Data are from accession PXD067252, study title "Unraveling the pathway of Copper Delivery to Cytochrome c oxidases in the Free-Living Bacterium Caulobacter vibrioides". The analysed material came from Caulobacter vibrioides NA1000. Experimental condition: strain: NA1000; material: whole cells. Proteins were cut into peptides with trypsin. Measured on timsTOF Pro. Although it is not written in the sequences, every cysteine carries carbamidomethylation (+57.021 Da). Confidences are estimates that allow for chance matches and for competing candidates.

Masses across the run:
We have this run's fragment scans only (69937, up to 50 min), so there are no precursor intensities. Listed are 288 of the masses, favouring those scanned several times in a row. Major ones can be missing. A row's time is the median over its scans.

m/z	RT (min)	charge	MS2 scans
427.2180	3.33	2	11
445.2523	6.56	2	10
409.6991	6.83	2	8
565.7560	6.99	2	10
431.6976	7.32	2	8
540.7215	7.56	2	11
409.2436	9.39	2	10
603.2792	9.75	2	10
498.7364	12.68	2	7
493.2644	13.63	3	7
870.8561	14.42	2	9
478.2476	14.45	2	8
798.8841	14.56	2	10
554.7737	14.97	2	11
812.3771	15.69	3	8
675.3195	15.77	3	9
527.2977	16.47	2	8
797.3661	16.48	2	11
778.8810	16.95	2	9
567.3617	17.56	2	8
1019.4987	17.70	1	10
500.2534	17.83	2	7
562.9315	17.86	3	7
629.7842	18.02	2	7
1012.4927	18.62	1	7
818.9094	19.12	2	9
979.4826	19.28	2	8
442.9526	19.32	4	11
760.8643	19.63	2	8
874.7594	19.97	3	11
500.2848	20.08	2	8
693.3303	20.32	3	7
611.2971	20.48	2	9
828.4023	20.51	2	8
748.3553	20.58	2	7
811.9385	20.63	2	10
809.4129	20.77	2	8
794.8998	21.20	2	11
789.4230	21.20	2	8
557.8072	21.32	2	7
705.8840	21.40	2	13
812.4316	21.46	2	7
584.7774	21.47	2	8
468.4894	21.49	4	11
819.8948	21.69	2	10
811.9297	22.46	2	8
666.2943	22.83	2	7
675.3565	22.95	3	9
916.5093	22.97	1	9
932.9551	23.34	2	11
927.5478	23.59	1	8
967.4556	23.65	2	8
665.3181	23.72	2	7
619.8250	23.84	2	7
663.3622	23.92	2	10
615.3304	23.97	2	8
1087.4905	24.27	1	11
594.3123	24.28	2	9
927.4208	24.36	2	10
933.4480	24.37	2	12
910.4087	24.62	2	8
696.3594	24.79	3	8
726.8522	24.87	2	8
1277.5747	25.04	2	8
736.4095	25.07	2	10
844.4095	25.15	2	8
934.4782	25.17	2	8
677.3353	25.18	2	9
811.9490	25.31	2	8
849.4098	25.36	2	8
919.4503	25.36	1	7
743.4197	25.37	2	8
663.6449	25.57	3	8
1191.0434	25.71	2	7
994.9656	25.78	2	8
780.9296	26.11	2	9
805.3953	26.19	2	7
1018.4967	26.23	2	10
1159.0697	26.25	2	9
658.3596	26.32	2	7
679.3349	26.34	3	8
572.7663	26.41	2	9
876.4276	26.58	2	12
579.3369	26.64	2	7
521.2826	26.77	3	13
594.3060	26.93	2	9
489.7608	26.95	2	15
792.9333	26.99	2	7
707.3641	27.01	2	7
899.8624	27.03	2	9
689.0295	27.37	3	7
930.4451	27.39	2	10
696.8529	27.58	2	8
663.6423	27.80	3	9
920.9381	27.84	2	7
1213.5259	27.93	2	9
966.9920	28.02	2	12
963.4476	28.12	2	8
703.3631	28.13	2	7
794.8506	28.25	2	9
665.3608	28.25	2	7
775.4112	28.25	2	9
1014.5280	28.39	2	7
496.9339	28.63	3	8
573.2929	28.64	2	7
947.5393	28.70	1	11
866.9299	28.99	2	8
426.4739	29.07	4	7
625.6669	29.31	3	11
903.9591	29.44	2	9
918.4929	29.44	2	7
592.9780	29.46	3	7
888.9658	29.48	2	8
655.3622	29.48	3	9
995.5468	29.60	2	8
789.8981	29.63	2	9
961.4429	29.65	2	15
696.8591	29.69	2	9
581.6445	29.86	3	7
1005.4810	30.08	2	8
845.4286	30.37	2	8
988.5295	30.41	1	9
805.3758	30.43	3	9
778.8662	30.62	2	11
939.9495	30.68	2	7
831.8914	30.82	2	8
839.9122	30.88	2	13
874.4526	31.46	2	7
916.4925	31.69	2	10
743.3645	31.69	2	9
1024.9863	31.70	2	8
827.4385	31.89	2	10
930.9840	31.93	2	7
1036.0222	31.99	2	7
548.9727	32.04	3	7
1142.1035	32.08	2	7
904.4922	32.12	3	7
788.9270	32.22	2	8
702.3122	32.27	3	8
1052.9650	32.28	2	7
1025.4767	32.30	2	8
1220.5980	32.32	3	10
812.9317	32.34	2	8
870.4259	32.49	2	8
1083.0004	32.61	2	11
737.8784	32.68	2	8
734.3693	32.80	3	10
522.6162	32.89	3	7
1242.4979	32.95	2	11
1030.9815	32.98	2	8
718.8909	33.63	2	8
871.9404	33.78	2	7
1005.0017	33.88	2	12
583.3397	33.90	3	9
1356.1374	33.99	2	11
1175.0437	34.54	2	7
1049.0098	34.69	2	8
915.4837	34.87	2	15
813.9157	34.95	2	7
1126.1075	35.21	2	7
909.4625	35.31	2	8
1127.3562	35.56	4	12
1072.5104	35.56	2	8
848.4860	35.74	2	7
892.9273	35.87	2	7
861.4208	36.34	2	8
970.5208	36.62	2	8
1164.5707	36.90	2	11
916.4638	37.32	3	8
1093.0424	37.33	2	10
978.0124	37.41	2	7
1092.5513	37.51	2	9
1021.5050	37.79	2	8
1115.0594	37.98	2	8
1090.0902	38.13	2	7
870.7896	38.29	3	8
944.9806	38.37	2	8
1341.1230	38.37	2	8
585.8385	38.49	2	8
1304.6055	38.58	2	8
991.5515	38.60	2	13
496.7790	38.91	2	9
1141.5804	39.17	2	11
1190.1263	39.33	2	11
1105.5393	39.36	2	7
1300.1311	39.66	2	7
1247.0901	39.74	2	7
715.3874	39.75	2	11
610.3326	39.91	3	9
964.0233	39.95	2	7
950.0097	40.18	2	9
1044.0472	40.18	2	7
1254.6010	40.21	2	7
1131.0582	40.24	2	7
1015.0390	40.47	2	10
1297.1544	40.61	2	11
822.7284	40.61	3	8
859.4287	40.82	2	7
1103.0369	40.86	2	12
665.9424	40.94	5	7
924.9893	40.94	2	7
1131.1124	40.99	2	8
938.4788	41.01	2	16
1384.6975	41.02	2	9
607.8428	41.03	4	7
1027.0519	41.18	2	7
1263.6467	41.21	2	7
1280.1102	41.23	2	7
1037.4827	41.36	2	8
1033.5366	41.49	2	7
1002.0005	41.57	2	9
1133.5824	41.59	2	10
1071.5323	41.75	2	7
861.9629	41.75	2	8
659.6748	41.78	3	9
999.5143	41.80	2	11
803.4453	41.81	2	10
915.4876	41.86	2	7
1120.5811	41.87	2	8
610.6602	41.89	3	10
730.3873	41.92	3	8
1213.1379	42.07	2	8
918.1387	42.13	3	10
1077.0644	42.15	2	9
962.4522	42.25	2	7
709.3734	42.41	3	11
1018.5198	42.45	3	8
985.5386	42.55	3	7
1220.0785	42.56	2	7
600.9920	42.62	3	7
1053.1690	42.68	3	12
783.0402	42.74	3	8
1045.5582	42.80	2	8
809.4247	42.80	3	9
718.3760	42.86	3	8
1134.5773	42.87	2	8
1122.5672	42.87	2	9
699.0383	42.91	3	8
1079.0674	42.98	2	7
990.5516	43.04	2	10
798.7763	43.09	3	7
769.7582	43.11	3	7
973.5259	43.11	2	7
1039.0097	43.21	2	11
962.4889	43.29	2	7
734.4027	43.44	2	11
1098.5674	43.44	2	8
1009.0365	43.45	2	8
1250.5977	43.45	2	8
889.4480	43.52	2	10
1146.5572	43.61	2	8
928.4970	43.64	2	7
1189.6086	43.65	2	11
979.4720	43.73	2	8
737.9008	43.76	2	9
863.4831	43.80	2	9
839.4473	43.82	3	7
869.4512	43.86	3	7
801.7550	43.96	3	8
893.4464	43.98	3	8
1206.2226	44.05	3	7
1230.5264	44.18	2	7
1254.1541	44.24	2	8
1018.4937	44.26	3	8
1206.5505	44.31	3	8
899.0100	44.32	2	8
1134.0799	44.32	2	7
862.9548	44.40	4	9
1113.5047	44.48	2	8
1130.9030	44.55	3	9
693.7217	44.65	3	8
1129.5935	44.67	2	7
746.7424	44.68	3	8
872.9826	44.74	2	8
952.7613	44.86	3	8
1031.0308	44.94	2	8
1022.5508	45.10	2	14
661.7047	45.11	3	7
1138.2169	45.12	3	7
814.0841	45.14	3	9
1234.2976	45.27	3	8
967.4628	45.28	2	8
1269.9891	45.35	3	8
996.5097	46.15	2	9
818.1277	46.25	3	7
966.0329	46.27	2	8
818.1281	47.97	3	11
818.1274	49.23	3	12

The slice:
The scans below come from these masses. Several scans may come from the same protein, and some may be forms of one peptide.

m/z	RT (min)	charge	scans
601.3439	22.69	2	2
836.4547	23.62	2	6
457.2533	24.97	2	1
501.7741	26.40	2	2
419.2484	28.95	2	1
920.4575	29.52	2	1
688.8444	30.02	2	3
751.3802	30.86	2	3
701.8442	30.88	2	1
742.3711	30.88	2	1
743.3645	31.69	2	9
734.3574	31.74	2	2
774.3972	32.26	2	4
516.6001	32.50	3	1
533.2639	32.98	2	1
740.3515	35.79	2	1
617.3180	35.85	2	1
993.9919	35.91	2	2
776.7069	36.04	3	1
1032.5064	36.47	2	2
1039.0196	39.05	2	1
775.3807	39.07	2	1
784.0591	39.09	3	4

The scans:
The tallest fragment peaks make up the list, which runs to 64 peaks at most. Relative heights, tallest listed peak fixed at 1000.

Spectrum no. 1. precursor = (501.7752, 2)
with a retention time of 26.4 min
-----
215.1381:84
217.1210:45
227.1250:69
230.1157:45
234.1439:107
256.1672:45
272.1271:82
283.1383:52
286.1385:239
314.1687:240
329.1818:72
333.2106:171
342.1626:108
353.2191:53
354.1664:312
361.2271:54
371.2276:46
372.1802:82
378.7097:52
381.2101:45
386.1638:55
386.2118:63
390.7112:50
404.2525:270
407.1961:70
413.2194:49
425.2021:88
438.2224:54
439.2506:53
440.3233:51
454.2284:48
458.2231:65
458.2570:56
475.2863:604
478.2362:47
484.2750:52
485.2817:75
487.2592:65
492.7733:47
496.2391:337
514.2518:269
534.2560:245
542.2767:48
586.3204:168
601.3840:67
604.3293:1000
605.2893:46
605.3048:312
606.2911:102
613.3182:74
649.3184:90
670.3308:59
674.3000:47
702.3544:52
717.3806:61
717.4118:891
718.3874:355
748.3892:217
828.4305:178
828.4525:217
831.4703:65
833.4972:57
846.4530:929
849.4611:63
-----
Candidates:
* GVELEAAVSK (confidence 0.99)
Peaks accounted for: y2-NH3 at 217.1210, y2 at 234.1439, b3 at 286.1385, int LEA at 314.1687, int AAVS at 329.1818, y3 at 333.2106, b4-H2O at 381.2101, y4 at 404.2525, y5-NH3 at 458.2570, y5 at 475.2863, parent-H2O++ at 492.7733, y6-H2O at 586.3204, y6 at 604.3293, b7 at 670.3308, y7 at 717.4118, y8-H2O at 828.4525, y8 at 846.4530

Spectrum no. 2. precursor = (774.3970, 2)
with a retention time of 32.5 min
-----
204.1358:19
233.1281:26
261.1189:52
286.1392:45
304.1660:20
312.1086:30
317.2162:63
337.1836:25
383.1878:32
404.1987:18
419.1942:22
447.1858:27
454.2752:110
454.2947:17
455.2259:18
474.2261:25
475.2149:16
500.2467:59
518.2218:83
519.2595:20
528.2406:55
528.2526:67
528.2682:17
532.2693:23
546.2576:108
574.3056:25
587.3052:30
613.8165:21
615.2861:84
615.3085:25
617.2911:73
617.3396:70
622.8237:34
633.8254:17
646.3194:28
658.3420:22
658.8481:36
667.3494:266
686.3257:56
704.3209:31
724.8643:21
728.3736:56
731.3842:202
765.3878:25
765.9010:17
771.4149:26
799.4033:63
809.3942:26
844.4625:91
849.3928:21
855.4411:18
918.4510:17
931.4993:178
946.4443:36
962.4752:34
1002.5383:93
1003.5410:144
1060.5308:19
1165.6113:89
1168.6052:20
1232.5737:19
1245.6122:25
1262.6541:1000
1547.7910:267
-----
Candidates:
* VDAPYASINYHIGK (confidence 0.50)
* VDAPYASLNYHIGK (confidence 0.50)
Leucine and isoleucine cannot be told apart here.
Fragments explained for the leading candidate: y2 at 204.1358, b3 at 286.1392, y3 at 317.2162, b4 at 383.1878, int PYAS at 419.1942, int DAPY at 447.1858, y4 at 454.2752, b5-H2O at 528.2406, int INYH at 528.2526, b5 at 546.2576, y10-H2O++ at 574.3056, b6 at 617.2911, y5 at 617.3396, y11-H2O++ at 622.8237, int PYASIN at 646.3194, y12-H2O++ at 658.3420, y12-NH3++ at 658.8481, y12++ at 667.3494, b7-H2O at 686.3257, b7 at 704.3209, y13++ at 724.8643, y6 at 731.3842, parent-H2O++ at 765.3878, b8-H2O at 799.4033, y7 at 844.4625, y8 at 931.4993, y9 at 1002.5383, y10 at 1165.6113, y11-NH3 at 1245.6122, y11 at 1262.6541, parent at 1547.7910

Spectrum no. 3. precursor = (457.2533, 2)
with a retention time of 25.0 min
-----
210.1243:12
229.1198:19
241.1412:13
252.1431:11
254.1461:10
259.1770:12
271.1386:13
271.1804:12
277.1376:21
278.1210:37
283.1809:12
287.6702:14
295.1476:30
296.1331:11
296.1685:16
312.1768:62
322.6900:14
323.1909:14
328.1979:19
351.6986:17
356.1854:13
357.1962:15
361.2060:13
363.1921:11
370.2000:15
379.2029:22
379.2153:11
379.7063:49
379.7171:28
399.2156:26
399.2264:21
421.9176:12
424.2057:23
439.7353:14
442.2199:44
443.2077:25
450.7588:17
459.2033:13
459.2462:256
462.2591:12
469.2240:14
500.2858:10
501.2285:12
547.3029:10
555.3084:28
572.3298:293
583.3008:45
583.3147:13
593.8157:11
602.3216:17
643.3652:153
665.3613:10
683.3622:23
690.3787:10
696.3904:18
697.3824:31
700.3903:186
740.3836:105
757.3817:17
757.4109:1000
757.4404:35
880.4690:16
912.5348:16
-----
Candidates:
* GVGGALFHR (confidence 0.99)
Peaks accounted for: b4 at 271.1386, y2-NH3 at 295.1476, y2 at 312.1768, b8++ at 370.2000, y7++ at 379.2029, y3-NH3 at 442.2199, y3 at 459.2462, y4-NH3 at 555.3084, y4 at 572.3298, b7 at 602.3216, y5 at 643.3652, y6-NH3 at 683.3622, y6 at 700.3903, y7-NH3 at 740.3836, y7 at 757.4109

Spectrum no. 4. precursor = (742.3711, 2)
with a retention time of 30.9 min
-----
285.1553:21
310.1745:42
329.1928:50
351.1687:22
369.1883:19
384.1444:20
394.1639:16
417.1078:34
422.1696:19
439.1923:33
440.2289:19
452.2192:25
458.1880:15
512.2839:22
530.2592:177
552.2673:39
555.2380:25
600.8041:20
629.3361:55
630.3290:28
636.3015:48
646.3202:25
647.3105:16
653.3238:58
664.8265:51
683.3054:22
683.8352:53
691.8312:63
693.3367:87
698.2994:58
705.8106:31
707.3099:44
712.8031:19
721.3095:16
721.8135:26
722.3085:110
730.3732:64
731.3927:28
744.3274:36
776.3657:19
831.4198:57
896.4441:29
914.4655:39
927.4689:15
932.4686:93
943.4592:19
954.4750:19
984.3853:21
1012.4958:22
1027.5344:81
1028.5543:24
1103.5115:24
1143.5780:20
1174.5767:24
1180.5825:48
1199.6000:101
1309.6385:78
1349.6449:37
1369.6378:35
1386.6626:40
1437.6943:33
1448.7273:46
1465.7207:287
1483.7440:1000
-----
Candidates:
* VGE(-h2o)GNLTTTVGYYK (confidence 0.75)
* VGEGNLT(-h2o)TTVGYYK (confidence 0.10)
The doubt is over which residue is modified.
Fragments explained for the leading candidate: int GNL at 285.1553, y2 at 310.1745, b5-NH3 at 422.1696, b5 at 439.1923, y4 at 530.2592, b7-NH3 at 636.3015, b7 at 653.3238, y13-H2O++ at 683.8352, y6 at 730.3732, y7 at 831.4198, y8-H2O at 914.4655, y8 at 932.4686, b10 at 954.4750, y9-H2O at 1027.5344, b12 at 1174.5767, y11-NH3 at 1199.6000, y12-H2O at 1309.6385, parent at 1483.7440

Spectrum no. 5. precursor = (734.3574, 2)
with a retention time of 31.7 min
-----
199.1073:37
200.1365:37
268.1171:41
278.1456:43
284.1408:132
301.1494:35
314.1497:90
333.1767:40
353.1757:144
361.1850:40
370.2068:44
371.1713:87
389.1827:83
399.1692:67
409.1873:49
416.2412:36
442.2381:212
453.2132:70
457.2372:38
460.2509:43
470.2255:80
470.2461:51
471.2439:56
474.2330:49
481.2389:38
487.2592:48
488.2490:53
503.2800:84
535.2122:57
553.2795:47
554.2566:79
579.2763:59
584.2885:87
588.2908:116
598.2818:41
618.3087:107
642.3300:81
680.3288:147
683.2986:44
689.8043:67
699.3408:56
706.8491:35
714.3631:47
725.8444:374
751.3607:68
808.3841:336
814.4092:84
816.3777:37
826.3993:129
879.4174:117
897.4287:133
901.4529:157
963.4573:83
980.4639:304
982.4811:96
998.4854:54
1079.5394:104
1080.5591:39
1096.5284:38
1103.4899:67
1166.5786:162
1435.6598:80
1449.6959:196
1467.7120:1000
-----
Candidates: not identified

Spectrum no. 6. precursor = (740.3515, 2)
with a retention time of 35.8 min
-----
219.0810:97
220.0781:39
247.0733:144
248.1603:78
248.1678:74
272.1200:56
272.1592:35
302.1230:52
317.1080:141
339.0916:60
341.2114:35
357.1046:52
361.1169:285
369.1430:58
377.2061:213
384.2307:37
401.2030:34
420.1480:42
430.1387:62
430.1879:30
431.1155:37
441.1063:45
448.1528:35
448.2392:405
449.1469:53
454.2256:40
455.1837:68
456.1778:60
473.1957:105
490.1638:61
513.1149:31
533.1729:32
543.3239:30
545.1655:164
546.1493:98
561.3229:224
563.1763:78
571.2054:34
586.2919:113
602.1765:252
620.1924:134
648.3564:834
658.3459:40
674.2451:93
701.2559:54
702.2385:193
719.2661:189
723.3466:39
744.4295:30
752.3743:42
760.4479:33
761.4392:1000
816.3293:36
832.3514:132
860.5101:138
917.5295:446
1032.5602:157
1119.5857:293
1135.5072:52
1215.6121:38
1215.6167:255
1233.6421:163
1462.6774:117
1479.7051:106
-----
Candidates:
* DMNSDGVISLAETK (confidence 0.99)
Peaks accounted for: a2 at 219.0810, b2 at 247.0733, y2 at 248.1603, int SLA at 272.1592, int NSD at 317.1080, b3 at 361.1169, y3 at 377.2061, int SLAE at 401.2030, b4-H2O at 430.1387, b4 at 448.1528, y4 at 448.2392, b5-H2O at 545.1655, b5-NH3 at 546.1493, y5 at 561.3229, b5 at 563.1763, b6 at 620.1924, y6 at 648.3564, b7-H2O at 701.2559, b7-NH3 at 702.2385, b7 at 719.2661, y7 at 761.4392, b8 at 832.3514, y8 at 860.5101, y9 at 917.5295, y10 at 1032.5602, y11 at 1119.5857, y12-H2O at 1215.6167, y12 at 1233.6421, parent at 1479.7051

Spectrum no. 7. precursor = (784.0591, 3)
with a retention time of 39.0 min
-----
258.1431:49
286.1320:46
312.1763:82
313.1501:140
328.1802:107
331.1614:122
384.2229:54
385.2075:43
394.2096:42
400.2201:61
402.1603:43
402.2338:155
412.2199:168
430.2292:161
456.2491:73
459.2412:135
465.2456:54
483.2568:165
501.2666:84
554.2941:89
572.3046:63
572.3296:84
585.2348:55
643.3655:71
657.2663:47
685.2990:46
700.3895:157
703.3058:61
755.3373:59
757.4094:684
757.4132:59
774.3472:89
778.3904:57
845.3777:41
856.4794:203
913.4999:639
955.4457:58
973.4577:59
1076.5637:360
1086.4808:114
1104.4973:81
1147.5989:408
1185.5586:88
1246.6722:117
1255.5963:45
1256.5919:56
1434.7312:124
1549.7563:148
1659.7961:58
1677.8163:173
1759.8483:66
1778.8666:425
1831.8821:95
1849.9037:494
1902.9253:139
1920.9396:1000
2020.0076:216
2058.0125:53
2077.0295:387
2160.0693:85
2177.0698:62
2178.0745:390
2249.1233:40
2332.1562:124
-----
Relative to scan 3, the neutral mass is about 1436.66 Da heavier. Recurring here: scan 3's y2, y3, y4, y5, y6 and y7.
Candidates:
* TATGVAATQDGMVAYGVGGALFHR (confidence 0.99)
Peaks accounted for: int TGV at 258.1431, y2 at 312.1763, b4-H2O at 313.1501, b4 at 331.1614, int TQDG at 402.1603, a5 at 402.2338, b5-H2O at 412.2199, b5 at 430.2292, y3 at 459.2412, b6-H2O at 483.2568, b6 at 501.2666, b7-H2O at 554.2941, b7 at 572.3046, y4 at 572.3296, y5 at 643.3655, y6 at 700.3895, y7 at 757.4094, parent-NH3+++ at 778.3904, y8 at 856.4794, y9 at 913.4999, b11-H2O at 955.4457, b11 at 973.4577, y10 at 1076.5637, b12-H2O at 1086.4808, b12 at 1104.4973, y11 at 1147.5989, b13-H2O at 1185.5586, y12 at 1246.6722, b14-H2O at 1256.5919, y14 at 1434.7312, y15 at 1549.7563, y16-H2O at 1659.7961, y16 at 1677.8163, y18-H2O at 1831.8821, y18 at 1849.9037, y19-H2O at 1902.9253, y19 at 1920.9396, y20 at 2020.0076, y21 at 2077.0295, y22-H2O at 2160.0693, y22 at 2178.0745, y23 at 2249.1233

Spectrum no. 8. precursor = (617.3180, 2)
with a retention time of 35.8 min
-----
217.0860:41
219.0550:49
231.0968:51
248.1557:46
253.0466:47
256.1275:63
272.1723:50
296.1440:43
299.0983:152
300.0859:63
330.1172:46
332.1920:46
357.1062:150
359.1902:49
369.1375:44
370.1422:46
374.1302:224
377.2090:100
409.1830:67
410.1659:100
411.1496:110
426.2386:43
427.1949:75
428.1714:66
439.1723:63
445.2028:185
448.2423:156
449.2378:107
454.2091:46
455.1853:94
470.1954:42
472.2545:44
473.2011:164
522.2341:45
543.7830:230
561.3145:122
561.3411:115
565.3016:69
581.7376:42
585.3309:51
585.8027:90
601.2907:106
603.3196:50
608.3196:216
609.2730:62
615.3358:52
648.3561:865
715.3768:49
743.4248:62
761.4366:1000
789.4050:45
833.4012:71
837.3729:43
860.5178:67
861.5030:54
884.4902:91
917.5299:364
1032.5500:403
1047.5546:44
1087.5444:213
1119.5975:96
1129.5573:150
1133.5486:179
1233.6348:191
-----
Compared with scan 6, this peptide measures about 246.07 Da lighter. Recurring here: scan 6's y4, y5, y6, y7, y8, y9, y10 and y11. Moved by the same mass: that scan's b6 to 374.1302 (b4 here), b7 to 473.2011 (b5 here).
Candidates:
* NSDGVISLAETK (confidence 0.99)
Peaks accounted for: int ET at 231.0968, y2 at 248.1557, b3-H2O at 299.0983, b3-NH3 at 300.0859, b4-NH3 at 357.1062, y3-H2O at 359.1902, b4 at 374.1302, y3 at 377.2090, a5 at 445.2028, y4 at 448.2423, b5-H2O at 455.1853, b5 at 473.2011, y5 at 561.3145, parent-H2O++ at 608.3196, y6 at 648.3561, y7-H2O at 743.4248, y7 at 761.4366, y8 at 860.5178, y9 at 917.5299, y10 at 1032.5500, b11 at 1087.5444, y11 at 1119.5975, parent at 1233.6348

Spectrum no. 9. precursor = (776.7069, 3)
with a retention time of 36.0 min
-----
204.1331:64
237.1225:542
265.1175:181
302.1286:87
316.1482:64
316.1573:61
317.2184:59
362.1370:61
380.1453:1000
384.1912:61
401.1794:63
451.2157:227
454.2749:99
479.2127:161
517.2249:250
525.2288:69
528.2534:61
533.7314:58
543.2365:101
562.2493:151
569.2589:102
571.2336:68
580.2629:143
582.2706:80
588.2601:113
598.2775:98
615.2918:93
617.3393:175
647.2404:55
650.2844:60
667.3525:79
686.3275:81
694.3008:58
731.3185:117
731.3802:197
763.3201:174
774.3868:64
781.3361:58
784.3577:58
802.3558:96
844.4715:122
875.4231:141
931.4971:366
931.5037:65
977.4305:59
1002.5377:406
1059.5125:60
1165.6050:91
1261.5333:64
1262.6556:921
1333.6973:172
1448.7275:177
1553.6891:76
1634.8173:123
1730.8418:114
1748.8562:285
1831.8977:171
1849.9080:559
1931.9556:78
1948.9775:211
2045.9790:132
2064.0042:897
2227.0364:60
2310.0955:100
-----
Candidates:
* TYDVTNSVDAPYASINYHIGK (confidence 0.99)
Peaks accounted for: y2 at 204.1331, a2 at 237.1225, b2 at 265.1175, int DVT at 316.1482, y3 at 317.2184, b3-H2O at 362.1370, b3 at 380.1453, a4 at 451.2157, y4 at 454.2749, b4 at 479.2127, int INYH at 528.2534, b5-H2O at 562.2493, b5 at 580.2629, y5 at 617.3393, y12++ at 667.3525, b6 at 694.3008, y6 at 731.3802, b7-H2O at 763.3201, y14++ at 774.3868, b7 at 781.3361, y7 at 844.4715, y8 at 931.4971, b9-H2O at 977.4305, y9 at 1002.5377, y10 at 1165.6050, y11 at 1262.6556, y12 at 1333.6973, y13 at 1448.7275, y15 at 1634.8173, y16-H2O at 1730.8418, y16 at 1748.8562, y17-H2O at 1831.8977, y17 at 1849.9080, y18-NH3 at 1931.9556, y18 at 1948.9775, y19-H2O at 2045.9790, y19 at 2064.0042, y20 at 2227.0364

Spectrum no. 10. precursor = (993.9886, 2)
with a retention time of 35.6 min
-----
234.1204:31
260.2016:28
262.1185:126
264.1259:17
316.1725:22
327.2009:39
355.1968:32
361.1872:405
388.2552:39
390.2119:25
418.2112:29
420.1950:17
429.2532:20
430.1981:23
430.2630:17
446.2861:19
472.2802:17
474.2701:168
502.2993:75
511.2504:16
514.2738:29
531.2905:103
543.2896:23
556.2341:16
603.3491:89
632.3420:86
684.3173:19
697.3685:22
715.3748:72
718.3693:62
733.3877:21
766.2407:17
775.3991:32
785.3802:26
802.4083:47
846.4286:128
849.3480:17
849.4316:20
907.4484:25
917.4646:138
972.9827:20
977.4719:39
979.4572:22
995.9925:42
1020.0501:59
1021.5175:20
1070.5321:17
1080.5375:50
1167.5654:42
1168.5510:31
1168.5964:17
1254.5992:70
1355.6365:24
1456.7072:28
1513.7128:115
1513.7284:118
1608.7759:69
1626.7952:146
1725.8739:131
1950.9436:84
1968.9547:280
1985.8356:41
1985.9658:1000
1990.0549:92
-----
Candidates:
* FNVIGTTSSYAQDTNQLK (confidence 0.99)
Peaks accounted for: a2 at 234.1204, y2 at 260.2016, b2 at 262.1185, int NVI at 327.2009, b3 at 361.1872, y3 at 388.2552, b4 at 474.2701, y4 at 502.2993, b5-NH3 at 514.2738, b5 at 531.2905, y5 at 603.3491, b6 at 632.3420, b7-H2O at 715.3748, y6 at 718.3693, b7 at 733.3877, b8-H2O at 802.4083, y7 at 846.4286, b9 at 907.4484, y8 at 917.4646, b10 at 1070.5321, y9 at 1080.5375, y10 at 1167.5654, y11 at 1254.5992, y12 at 1355.6365, y13 at 1456.7072, y14 at 1513.7128, y15-H2O at 1608.7759, y15 at 1626.7952, y16 at 1725.8739

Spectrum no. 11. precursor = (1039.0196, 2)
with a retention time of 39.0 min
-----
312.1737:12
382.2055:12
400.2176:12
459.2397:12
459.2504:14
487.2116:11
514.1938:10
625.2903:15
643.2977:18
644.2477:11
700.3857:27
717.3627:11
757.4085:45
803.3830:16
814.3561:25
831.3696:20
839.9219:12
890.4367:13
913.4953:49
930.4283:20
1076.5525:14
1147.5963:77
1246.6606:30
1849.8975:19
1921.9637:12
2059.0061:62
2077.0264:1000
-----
Against scan 7, the neutral mass is about 273.13 Da lighter. Recurring here: scan 7's y3, y6, y7, y9, y10, y11, y12 and y18. Moved by the same mass: that scan's b12 to 831.3696 (b9 here).
Candidates:
* GVAATQDGMVAYGVGGALFHR (confidence 0.99)
Peaks accounted for: y2 at 312.1737, b5-H2O at 382.2055, b5 at 400.2176, y3 at 459.2504, b7-H2O at 625.2903, b7 at 643.2977, y6 at 700.3857, y7 at 757.4085, b9 at 831.3696, y9 at 913.4953, b10 at 930.4283, y10 at 1076.5525, y11 at 1147.5963, y12 at 1246.6606, y18 at 1849.8975, parent at 2077.0264

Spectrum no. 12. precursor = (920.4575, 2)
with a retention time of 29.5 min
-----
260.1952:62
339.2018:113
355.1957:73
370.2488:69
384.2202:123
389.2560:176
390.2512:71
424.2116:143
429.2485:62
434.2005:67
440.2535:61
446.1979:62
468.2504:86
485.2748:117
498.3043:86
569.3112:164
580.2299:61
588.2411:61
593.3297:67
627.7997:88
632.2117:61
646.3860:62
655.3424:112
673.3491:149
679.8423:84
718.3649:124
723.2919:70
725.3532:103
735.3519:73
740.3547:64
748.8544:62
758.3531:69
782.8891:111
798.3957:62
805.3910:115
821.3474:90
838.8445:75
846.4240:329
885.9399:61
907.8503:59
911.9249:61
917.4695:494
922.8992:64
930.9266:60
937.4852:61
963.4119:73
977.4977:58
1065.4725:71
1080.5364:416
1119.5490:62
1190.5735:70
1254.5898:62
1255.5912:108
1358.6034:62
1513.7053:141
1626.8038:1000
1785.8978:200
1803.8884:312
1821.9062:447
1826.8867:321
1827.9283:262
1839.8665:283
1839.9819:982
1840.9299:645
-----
Against scan 10, the neutral mass is about 147.06 Da lighter. The peaks in common include that scan's y2, y6, y7, y8, y9, y11, y14 and y15. Shifted by that mass: that scan's b5 to 384.2202 (b4 here), b6 to 485.2748 (b5 here).
Candidates:
* NVIGTTSSYAQDTNQLK (confidence 0.99)
Peaks accounted for: y2 at 260.1952, b4 at 384.2202, b5-NH3 at 468.2504, b5 at 485.2748, y11++ at 627.7997, b7-H2O at 655.3424, b7 at 673.3491, y6 at 718.3649, y14-NH3++ at 748.8544, y15-NH3++ at 805.3910, y7 at 846.4240, y8 at 917.4695, y9 at 1080.5364, y11 at 1254.5898, y14 at 1513.7053, y15 at 1626.8038

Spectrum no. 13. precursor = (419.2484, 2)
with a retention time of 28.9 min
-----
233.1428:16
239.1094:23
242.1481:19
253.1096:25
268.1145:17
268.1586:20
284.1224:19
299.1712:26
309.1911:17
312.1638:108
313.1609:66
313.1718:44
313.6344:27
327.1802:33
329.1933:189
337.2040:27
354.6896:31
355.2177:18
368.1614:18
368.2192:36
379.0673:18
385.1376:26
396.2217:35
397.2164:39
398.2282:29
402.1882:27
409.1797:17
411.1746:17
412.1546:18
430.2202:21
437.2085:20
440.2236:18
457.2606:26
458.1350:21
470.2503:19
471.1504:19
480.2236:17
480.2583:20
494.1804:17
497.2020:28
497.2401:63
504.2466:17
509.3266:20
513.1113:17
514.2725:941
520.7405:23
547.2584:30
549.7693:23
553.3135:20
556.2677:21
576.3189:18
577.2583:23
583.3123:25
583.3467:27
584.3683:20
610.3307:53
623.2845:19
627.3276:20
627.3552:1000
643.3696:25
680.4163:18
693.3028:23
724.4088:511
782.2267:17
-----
Candidates:
* LPLGQPGR (confidence 0.99)
Peaks accounted for: int LGQ at 299.1712, y3-NH3 at 312.1638, y3 at 329.1933, int PLGQ at 396.2217, y4-NH3 at 440.2236, y5-NH3 at 497.2401, y5 at 514.2725, y6-NH3 at 610.3307, y6 at 627.3552, y7 at 724.4088

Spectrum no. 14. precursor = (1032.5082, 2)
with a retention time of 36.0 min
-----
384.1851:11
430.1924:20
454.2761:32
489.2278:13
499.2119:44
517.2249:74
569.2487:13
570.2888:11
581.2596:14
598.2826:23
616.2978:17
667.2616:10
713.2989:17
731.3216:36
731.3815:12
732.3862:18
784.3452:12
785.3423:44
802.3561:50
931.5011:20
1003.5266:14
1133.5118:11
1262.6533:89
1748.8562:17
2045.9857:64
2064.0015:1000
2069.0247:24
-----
Relative to scan 9, the neutral mass is about 264.10 Da lighter. Recurring here: that scan's y4, y6, y8, y11 and y16. Moved by the same mass: scan 9's b6 to 430.1924 (b4 here).
Candidates:
* DVTNSVDAPYASINYHIGK (confidence 0.99)
Peaks accounted for: b4 at 430.1924, y4 at 454.2761, a5 at 489.2278, b5-H2O at 499.2119, b5 at 517.2249, b6-H2O at 598.2826, b6 at 616.2978, b7 at 731.3216, y6 at 731.3815, b8-H2O at 784.3452, b8 at 802.3561, y8 at 931.5011, b11 at 1133.5118, y11 at 1262.6533, y16 at 1748.8562, parent at 2064.0015

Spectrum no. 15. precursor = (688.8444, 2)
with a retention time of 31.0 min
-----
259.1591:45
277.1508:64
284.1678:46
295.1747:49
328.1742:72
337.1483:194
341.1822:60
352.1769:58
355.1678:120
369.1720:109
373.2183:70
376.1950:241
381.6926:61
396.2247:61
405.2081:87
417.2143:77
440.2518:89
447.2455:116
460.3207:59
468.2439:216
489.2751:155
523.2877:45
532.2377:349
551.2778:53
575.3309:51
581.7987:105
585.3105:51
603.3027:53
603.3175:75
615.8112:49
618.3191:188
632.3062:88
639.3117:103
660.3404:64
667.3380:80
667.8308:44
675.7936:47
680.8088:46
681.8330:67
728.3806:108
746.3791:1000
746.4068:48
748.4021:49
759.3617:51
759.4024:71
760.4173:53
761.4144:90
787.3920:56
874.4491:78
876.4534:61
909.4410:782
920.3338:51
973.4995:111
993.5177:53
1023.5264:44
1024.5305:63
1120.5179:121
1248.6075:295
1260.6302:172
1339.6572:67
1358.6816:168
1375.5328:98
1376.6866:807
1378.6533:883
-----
Candidates:
* VDGT(-h2o)LYGAELGGSR (confidence 0.70)
* VD(-h2o)GTLYGAELGGSR (confidence 0.20)
The doubt is over which residue is modified.
Fragments explained for the leading candidate: b4-H2O at 337.1483, b4 at 355.1678, y4 at 376.1950, int GT(-h2o)LY at 417.2143, a5 at 440.2518, b5 at 468.2439, y5 at 489.2751, y12++ at 581.7987, y6 at 618.3191, y13++ at 639.3117, y8-H2O at 728.3806, y8 at 746.3791, b8 at 759.3617, y9 at 909.4410, parent at 1376.6866

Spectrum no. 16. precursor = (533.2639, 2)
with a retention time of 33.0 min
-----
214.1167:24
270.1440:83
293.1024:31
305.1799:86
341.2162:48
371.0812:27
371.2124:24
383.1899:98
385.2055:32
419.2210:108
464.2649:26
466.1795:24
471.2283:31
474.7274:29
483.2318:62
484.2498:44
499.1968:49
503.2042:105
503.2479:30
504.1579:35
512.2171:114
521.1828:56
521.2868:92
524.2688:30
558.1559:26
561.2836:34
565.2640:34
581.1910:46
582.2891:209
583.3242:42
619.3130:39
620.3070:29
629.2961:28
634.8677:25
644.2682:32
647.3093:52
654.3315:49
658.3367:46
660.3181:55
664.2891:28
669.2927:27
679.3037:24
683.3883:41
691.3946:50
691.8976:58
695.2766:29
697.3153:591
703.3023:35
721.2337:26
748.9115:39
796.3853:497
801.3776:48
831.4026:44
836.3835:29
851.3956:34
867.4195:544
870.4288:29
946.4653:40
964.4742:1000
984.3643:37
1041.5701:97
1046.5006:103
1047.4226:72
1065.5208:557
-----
Candidates:
* TPAVDYNTGK (confidence 0.99)
Peaks accounted for: b3 at 270.1440, y3 at 305.1799, int PAVD at 383.1899, y4 at 419.2210, b5 at 484.2498, parent-H2O++ at 524.2688, y5-NH3 at 565.2640, y5 at 582.2891, a6 at 619.3130, b6-H2O at 629.2961, b6 at 647.3093, y6-H2O at 679.3037, y6 at 697.3153, y7 at 796.3853, y8 at 867.4195, y9-H2O at 946.4653, y9 at 964.4742, parent at 1065.5208

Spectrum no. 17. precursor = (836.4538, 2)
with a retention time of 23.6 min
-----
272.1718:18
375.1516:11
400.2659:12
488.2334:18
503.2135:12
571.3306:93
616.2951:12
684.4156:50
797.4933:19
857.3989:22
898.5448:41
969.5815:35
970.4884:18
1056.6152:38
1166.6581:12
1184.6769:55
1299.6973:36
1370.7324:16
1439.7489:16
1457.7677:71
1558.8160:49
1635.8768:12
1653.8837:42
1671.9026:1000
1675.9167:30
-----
Candidates:
* ITSADQSATLIGNKPR (confidence 0.99)
Peaks accounted for: y2 at 272.1718, int TSAD at 375.1516, y3 at 400.2659, b5 at 488.2334, y5 at 571.3306, b6 at 616.2951, y6 at 684.4156, y7 at 797.4933, b9-H2O at 857.3989, y8 at 898.5448, y9 at 969.5815, b10-H2O at 970.4884, y10 at 1056.6152, y11-H2O at 1166.6581, y11 at 1184.6769, y12 at 1299.6973, y13 at 1370.7324, y14-H2O at 1439.7489, y14 at 1457.7677, y15 at 1558.8160, parent at 1671.9026

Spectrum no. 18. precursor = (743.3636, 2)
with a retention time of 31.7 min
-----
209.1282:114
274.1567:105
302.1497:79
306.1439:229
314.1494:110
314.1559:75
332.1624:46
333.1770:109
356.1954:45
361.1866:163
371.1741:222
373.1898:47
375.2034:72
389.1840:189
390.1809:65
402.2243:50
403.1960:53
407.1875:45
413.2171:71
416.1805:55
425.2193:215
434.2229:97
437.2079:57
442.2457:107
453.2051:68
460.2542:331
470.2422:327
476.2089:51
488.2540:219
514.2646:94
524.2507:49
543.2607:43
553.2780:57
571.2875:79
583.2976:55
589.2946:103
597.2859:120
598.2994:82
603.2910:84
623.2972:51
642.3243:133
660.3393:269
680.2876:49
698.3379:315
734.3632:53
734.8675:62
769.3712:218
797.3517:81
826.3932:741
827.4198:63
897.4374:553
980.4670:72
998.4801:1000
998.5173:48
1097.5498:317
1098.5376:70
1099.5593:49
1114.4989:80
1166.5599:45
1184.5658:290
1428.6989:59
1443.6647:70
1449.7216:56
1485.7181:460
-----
Candidates:
* GPFSVTAGATYTDAK (confidence 0.99)
Peaks accounted for: a3 at 274.1567, b3 at 302.1497, int PFS-H2O at 314.1494, int PFS at 332.1624, y3 at 333.1770, a4 at 361.1866, b4-H2O at 371.1741, b4 at 389.1840, y4 at 434.2229, a5 at 460.2542, b5-H2O at 470.2422, b5 at 488.2540, b6-H2O at 571.2875, b6 at 589.2946, y5 at 597.2859, b7-H2O at 642.3243, b7 at 660.3393, y6 at 698.3379, parent-H2O++ at 734.3632, parent-H2O++ iso1 at 734.8675, y7 at 769.3712, y8 at 826.3932, y9 at 897.4374, y10-H2O at 980.4670, y10 at 998.4801, y11 at 1097.5498, y12-H2O at 1166.5599, y12 at 1184.5658, y14 at 1428.6989, parent at 1485.7181

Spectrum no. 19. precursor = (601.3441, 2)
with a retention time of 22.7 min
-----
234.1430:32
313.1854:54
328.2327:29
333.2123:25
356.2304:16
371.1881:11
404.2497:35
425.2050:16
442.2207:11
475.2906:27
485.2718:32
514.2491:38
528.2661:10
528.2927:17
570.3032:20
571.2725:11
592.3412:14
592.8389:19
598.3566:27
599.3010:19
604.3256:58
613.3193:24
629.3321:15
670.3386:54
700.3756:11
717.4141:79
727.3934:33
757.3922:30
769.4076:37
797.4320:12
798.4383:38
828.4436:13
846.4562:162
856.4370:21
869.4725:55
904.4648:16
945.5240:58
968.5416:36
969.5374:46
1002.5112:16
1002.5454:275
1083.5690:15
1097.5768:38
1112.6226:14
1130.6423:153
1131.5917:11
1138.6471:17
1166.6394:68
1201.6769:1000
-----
Compared with scan 1, the neutral mass is about 199.14 Da heavier. Shared peaks include that scan's y2, y3, y4, y5, y6, y7 and y8. Shifted by that mass: that scan's b3 to 485.2718 (b5 here), b7 to 869.4725 (b9 here).
Candidates:
* AKGVELEAAVSK (confidence 0.99)
Peaks accounted for: y2 at 234.1430, a4 at 328.2327, y3 at 333.2123, b4 at 356.2304, y4 at 404.2497, y5 at 475.2906, b5 at 485.2718, b11++ at 528.2927, parent-H2O++ at 592.3412, parent-H2O++ iso1 at 592.8389, b6 at 598.3566, y6 at 604.3256, y7 at 717.4141, b7 at 727.3934, b8 at 798.4383, y8-H2O at 828.4436, y8 at 846.4562, b9 at 869.4725, y9 at 945.5240, b10 at 968.5416, y10 at 1002.5454, y11-H2O at 1112.6226, y11 at 1130.6423, parent at 1201.6769

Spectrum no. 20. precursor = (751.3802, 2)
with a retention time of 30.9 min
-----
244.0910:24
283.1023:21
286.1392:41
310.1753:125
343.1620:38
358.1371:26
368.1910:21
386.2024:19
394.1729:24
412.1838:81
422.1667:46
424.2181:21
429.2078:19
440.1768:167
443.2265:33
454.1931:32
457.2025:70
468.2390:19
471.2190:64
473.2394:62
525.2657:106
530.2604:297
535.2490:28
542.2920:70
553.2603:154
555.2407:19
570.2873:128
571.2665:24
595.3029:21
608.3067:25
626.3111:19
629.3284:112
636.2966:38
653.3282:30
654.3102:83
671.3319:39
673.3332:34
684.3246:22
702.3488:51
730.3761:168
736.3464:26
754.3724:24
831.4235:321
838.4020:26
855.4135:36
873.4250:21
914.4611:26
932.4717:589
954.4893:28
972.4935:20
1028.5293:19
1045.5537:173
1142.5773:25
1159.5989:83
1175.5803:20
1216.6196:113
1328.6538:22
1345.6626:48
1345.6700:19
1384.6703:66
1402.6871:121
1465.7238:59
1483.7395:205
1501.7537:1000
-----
Candidates:
* VGEGNLTTTVGYYK (confidence 0.99)
Peaks accounted for: int GEG at 244.0910, b3 at 286.1392, y2 at 310.1753, b4 at 343.1620, int GEGN at 358.1371, int GNLT at 386.2024, a5 at 429.2078, b5-NH3 at 440.1768, b5 at 457.2025, y3 at 473.2394, y4 at 530.2604, a6 at 542.2920, b6-NH3 at 553.2603, b6 at 570.2873, y5 at 629.3284, b7-H2O at 653.3282, b7-NH3 at 654.3102, b7 at 671.3319, y12++ at 673.3332, y6 at 730.3761, b8-H2O at 754.3724, y7 at 831.4235, b9-H2O at 855.4135, b9 at 873.4250, y8-H2O at 914.4611, y8 at 932.4717, b10-H2O at 954.4893, b10 at 972.4935, y9-NH3 at 1028.5293, y9 at 1045.5537, y10-NH3 at 1142.5773, y10 at 1159.5989, y11 at 1216.6196, y12 at 1345.6626, y13-H2O at 1384.6703, y13 at 1402.6871, parent at 1501.7537

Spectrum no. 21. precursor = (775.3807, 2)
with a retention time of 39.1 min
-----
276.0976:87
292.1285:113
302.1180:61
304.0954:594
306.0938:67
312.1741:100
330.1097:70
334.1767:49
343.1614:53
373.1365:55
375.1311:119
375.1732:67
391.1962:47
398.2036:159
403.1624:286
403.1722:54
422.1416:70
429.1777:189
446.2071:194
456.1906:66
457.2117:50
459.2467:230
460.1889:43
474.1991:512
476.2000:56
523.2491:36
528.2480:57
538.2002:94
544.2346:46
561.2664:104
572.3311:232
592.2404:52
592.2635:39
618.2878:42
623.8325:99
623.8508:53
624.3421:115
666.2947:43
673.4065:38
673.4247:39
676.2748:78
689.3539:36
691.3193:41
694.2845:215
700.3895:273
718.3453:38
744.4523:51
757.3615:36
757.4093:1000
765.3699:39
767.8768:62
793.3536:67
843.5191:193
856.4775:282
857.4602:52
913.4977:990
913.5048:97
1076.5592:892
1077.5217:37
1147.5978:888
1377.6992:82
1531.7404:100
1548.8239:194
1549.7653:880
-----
Against scan 11, this peptide measures about 527.28 Da lighter. The peaks in common include scan 11's y2, y3, y6, y7, y9, y10 and y11. Moved by the same mass: that scan's b9 to 304.0954 (b3 here).
Candidates:
* DGMVAYGVGGALFHR (confidence 0.99)
Peaks accounted for: a3 at 276.0976, int AYG at 292.1285, b3 at 304.0954, y2 at 312.1741, int VAY at 334.1767, int VAYG at 391.1962, b4 at 403.1624, a5 at 446.2071, b5-H2O at 456.1906, y3 at 459.2467, b5 at 474.1991, y4 at 572.3311, y12++ at 623.8325, a7 at 666.2947, b7-H2O at 676.2748, y13++ at 689.3539, b7 at 694.2845, y6 at 700.3895, y7 at 757.4093, b8 at 793.3536, y8 at 856.4775, y9 at 913.4977, y10 at 1076.5592, y11 at 1147.5978, y13 at 1377.6992

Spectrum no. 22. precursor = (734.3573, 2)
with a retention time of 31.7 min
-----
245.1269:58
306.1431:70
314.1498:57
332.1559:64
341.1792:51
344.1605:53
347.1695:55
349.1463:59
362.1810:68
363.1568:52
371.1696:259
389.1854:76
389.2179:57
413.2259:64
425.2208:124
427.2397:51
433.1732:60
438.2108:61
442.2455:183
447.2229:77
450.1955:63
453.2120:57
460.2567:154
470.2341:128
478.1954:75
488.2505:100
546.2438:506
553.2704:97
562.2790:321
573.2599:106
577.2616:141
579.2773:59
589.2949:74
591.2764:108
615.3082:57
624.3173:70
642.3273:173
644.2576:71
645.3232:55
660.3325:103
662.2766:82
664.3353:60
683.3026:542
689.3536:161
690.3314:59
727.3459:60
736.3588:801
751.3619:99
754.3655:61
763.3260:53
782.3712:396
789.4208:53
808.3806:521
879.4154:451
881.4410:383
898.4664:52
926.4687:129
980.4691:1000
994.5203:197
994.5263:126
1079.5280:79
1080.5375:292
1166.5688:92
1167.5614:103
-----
Compared with scan 18, the neutral mass is about 18.01 Da lighter. Shared peaks include scan 18's b4, b5, b6 and b7. Moved by the same mass: scan 18's y5 to 579.2773, y7 to 751.3619, y8 to 808.3806, y9 to 879.4154, y10 to 980.4691.
Candidates:
* GPFSVTAGATYT(-h2o)DAK (confidence 0.50)
* GPFSVTAGATYTD(-h2o)AK (confidence 0.25)
* GPFSVTAGAT(-h2o)YTDAK (confidence 0.10)
The doubt is over which residue is modified.
Fragments explained for the leading candidate: b4-H2O at 371.1696, b4 at 389.1854, int YT(-h2o)DA at 433.1732, a5 at 460.2567, b5-H2O at 470.2341, b5 at 488.2505, y5 at 579.2773, b6 at 589.2949, b7-H2O at 642.3273, b7 at 660.3325, y7 at 751.3619, y8 at 808.3806, y9 at 879.4154, y10 at 980.4691, y11 at 1079.5280, y12 at 1166.5688

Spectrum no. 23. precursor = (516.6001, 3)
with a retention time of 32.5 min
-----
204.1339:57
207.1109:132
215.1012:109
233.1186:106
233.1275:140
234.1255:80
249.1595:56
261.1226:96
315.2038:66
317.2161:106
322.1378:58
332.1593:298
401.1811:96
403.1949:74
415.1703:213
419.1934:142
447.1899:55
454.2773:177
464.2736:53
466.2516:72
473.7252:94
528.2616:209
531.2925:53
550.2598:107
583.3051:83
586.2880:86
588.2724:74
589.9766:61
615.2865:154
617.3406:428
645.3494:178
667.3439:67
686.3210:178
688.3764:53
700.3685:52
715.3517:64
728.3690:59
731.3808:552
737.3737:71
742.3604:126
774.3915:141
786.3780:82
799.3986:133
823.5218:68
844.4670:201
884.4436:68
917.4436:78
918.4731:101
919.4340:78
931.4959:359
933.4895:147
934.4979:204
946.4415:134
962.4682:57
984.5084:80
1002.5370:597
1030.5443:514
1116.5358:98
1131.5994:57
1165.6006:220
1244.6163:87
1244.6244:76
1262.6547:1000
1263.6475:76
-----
Candidates:
* VDAPYASINYHIGK (confidence 0.50)
* VDAPYASLNYHIGK (confidence 0.50)
Leucine and isoleucine cannot be told apart here.
Fragments explained for the leading candidate: y2 at 204.1339, b2 at 215.1012, int PY-CO at 233.1275, int PY at 261.1226, y3 at 317.2161, int YAS at 322.1378, int APY at 332.1593, int APYA at 403.1949, int NYH at 415.1703, int PYAS at 419.1934, int DAPY at 447.1899, y4 at 454.2773, y8++ at 466.2516, y10++ at 583.3051, y5 at 617.3406, y12++ at 667.3439, b7-H2O at 686.3210, y6 at 731.3808, parent++ at 774.3915, b8-H2O at 799.3986, y7 at 844.4670, y8 at 931.4959, y9-H2O at 984.5084, y9 at 1002.5370, y10 at 1165.6006, y11-H2O at 1244.6244, y11 at 1262.6547, y11 iso1 at 1263.6475

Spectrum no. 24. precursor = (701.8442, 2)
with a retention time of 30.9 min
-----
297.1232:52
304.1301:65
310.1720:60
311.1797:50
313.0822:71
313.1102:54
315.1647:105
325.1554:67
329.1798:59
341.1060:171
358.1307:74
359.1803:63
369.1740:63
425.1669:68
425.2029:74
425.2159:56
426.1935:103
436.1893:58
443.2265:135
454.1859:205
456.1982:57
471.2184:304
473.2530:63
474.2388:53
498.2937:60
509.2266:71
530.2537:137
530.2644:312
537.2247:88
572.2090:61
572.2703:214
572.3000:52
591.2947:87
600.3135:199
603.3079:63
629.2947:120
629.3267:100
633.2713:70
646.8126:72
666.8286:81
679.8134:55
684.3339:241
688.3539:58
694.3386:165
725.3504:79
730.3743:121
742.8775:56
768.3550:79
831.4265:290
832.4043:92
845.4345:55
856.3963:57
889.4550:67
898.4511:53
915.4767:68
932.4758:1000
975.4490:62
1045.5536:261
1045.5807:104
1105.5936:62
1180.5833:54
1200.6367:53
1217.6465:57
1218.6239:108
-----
Relative to scan 20, the neutral mass is about 99.07 Da lighter. The peaks in common include scan 20's y2, y4, y5, y6, y7, y8 and y9. Shifted by that mass: scan 20's b5 to 358.1307 (b4 here), b6 to 471.2184 (b5 here), b7 to 572.2703 (b6 here).
Candidates:
* GEGNLTTTVGYYK (confidence 0.99)
Peaks accounted for: y2 at 310.1720, int NLT at 329.1798, b4-NH3 at 341.1060, b4 at 358.1307, a5 at 443.2265, b5-NH3 at 454.1859, b5 at 471.2184, y4 at 530.2644, b6 at 572.2703, y5 at 629.3267, y6 at 730.3743, y7 at 831.4265, b9-NH3 at 856.3963, y8 at 932.4758, y9 at 1045.5536

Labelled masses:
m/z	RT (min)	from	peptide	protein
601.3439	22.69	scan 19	AKGVELEAAVSK	TonB-dependent receptor (A0A0H3CB68)
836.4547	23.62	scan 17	ITSADQSATLIGNKPR	TonB-dependent receptor (A0A0H3CB68)
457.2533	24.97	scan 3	GVGGALFHR	TonB-dependent receptor (A0A0H3CB68)
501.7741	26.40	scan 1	GVELEAAVSK	TonB-dependent receptor (A0A0H3CB68)
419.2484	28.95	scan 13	LPLGQPGR	TonB-dependent receptor (A0A0H3CB68)
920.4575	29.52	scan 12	NVIGTTSSYAQDTNQLK	TonB-dependent receptor (A0A0H3CB68)
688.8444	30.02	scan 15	VDGT(-h2o)LYGAELGGSR (site uncertain)	TonB-dependent receptor (A0A0H3CB68)
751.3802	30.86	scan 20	VGEGNLTTTVGYYK	TonB-dependent receptor (A0A0H3CB68)
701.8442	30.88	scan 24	GEGNLTTTVGYYK	TonB-dependent receptor (A0A0H3CB68)
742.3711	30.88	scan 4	VGE(-h2o)GNLTTTVGYYK (site uncertain)	TonB-dependent receptor (A0A0H3CB68)
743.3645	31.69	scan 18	GPFSVTAGATYTDAK	TonB-dependent receptor (A0A0H3CB68)
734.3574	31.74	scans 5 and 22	GPFSVTAGATYT(-h2o)DAK (site uncertain)	TonB-dependent receptor (A0A0H3CB68)
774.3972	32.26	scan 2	VDAPYASINYHIGK (I or L uncertain)	TonB-dependent receptor (A0A0H3CB68)
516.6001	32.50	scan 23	VDAPYASINYHIGK (I or L uncertain)	TonB-dependent receptor (A0A0H3CB68)
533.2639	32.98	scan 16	TPAVDYNTGK	TonB-dependent receptor (A0A0H3CB68)
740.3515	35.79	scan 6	DMNSDGVISLAETK	TonB-dependent receptor (A0A0H3CB68)
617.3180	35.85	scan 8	NSDGVISLAETK	TonB-dependent receptor (A0A0H3CB68)
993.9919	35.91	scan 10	FNVIGTTSSYAQDTNQLK	TonB-dependent receptor (A0A0H3CB68)
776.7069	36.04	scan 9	TYDVTNSVDAPYASINYHIGK	TonB-dependent receptor (A0A0H3CB68)
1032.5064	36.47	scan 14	DVTNSVDAPYASINYHIGK	TonB-dependent receptor (A0A0H3CB68)
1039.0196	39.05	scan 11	GVAATQDGMVAYGVGGALFHR	TonB-dependent receptor (A0A0H3CB68)
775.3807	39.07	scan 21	DGMVAYGVGGALFHR	TonB-dependent receptor (A0A0H3CB68)
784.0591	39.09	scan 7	TATGVAATQDGMVAYGVGGALFHR	TonB-dependent receptor (A0A0H3CB68)

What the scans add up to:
- Scans 1, 2, 3, 4, 6, 7, 8, 9, 10, 11, 12, 13, 14, 15, 16, 17, 18, 19, 20, 21, 22, 23 and 24: 20 peptides of TonB-dependent receptor (CCNA_03248, A0A0H3CB68). These scans cover residues 431-444, 475-519, 533-546, 553-566, 570-577, 619-628, 690-732 and 754-771 of its 837 residues.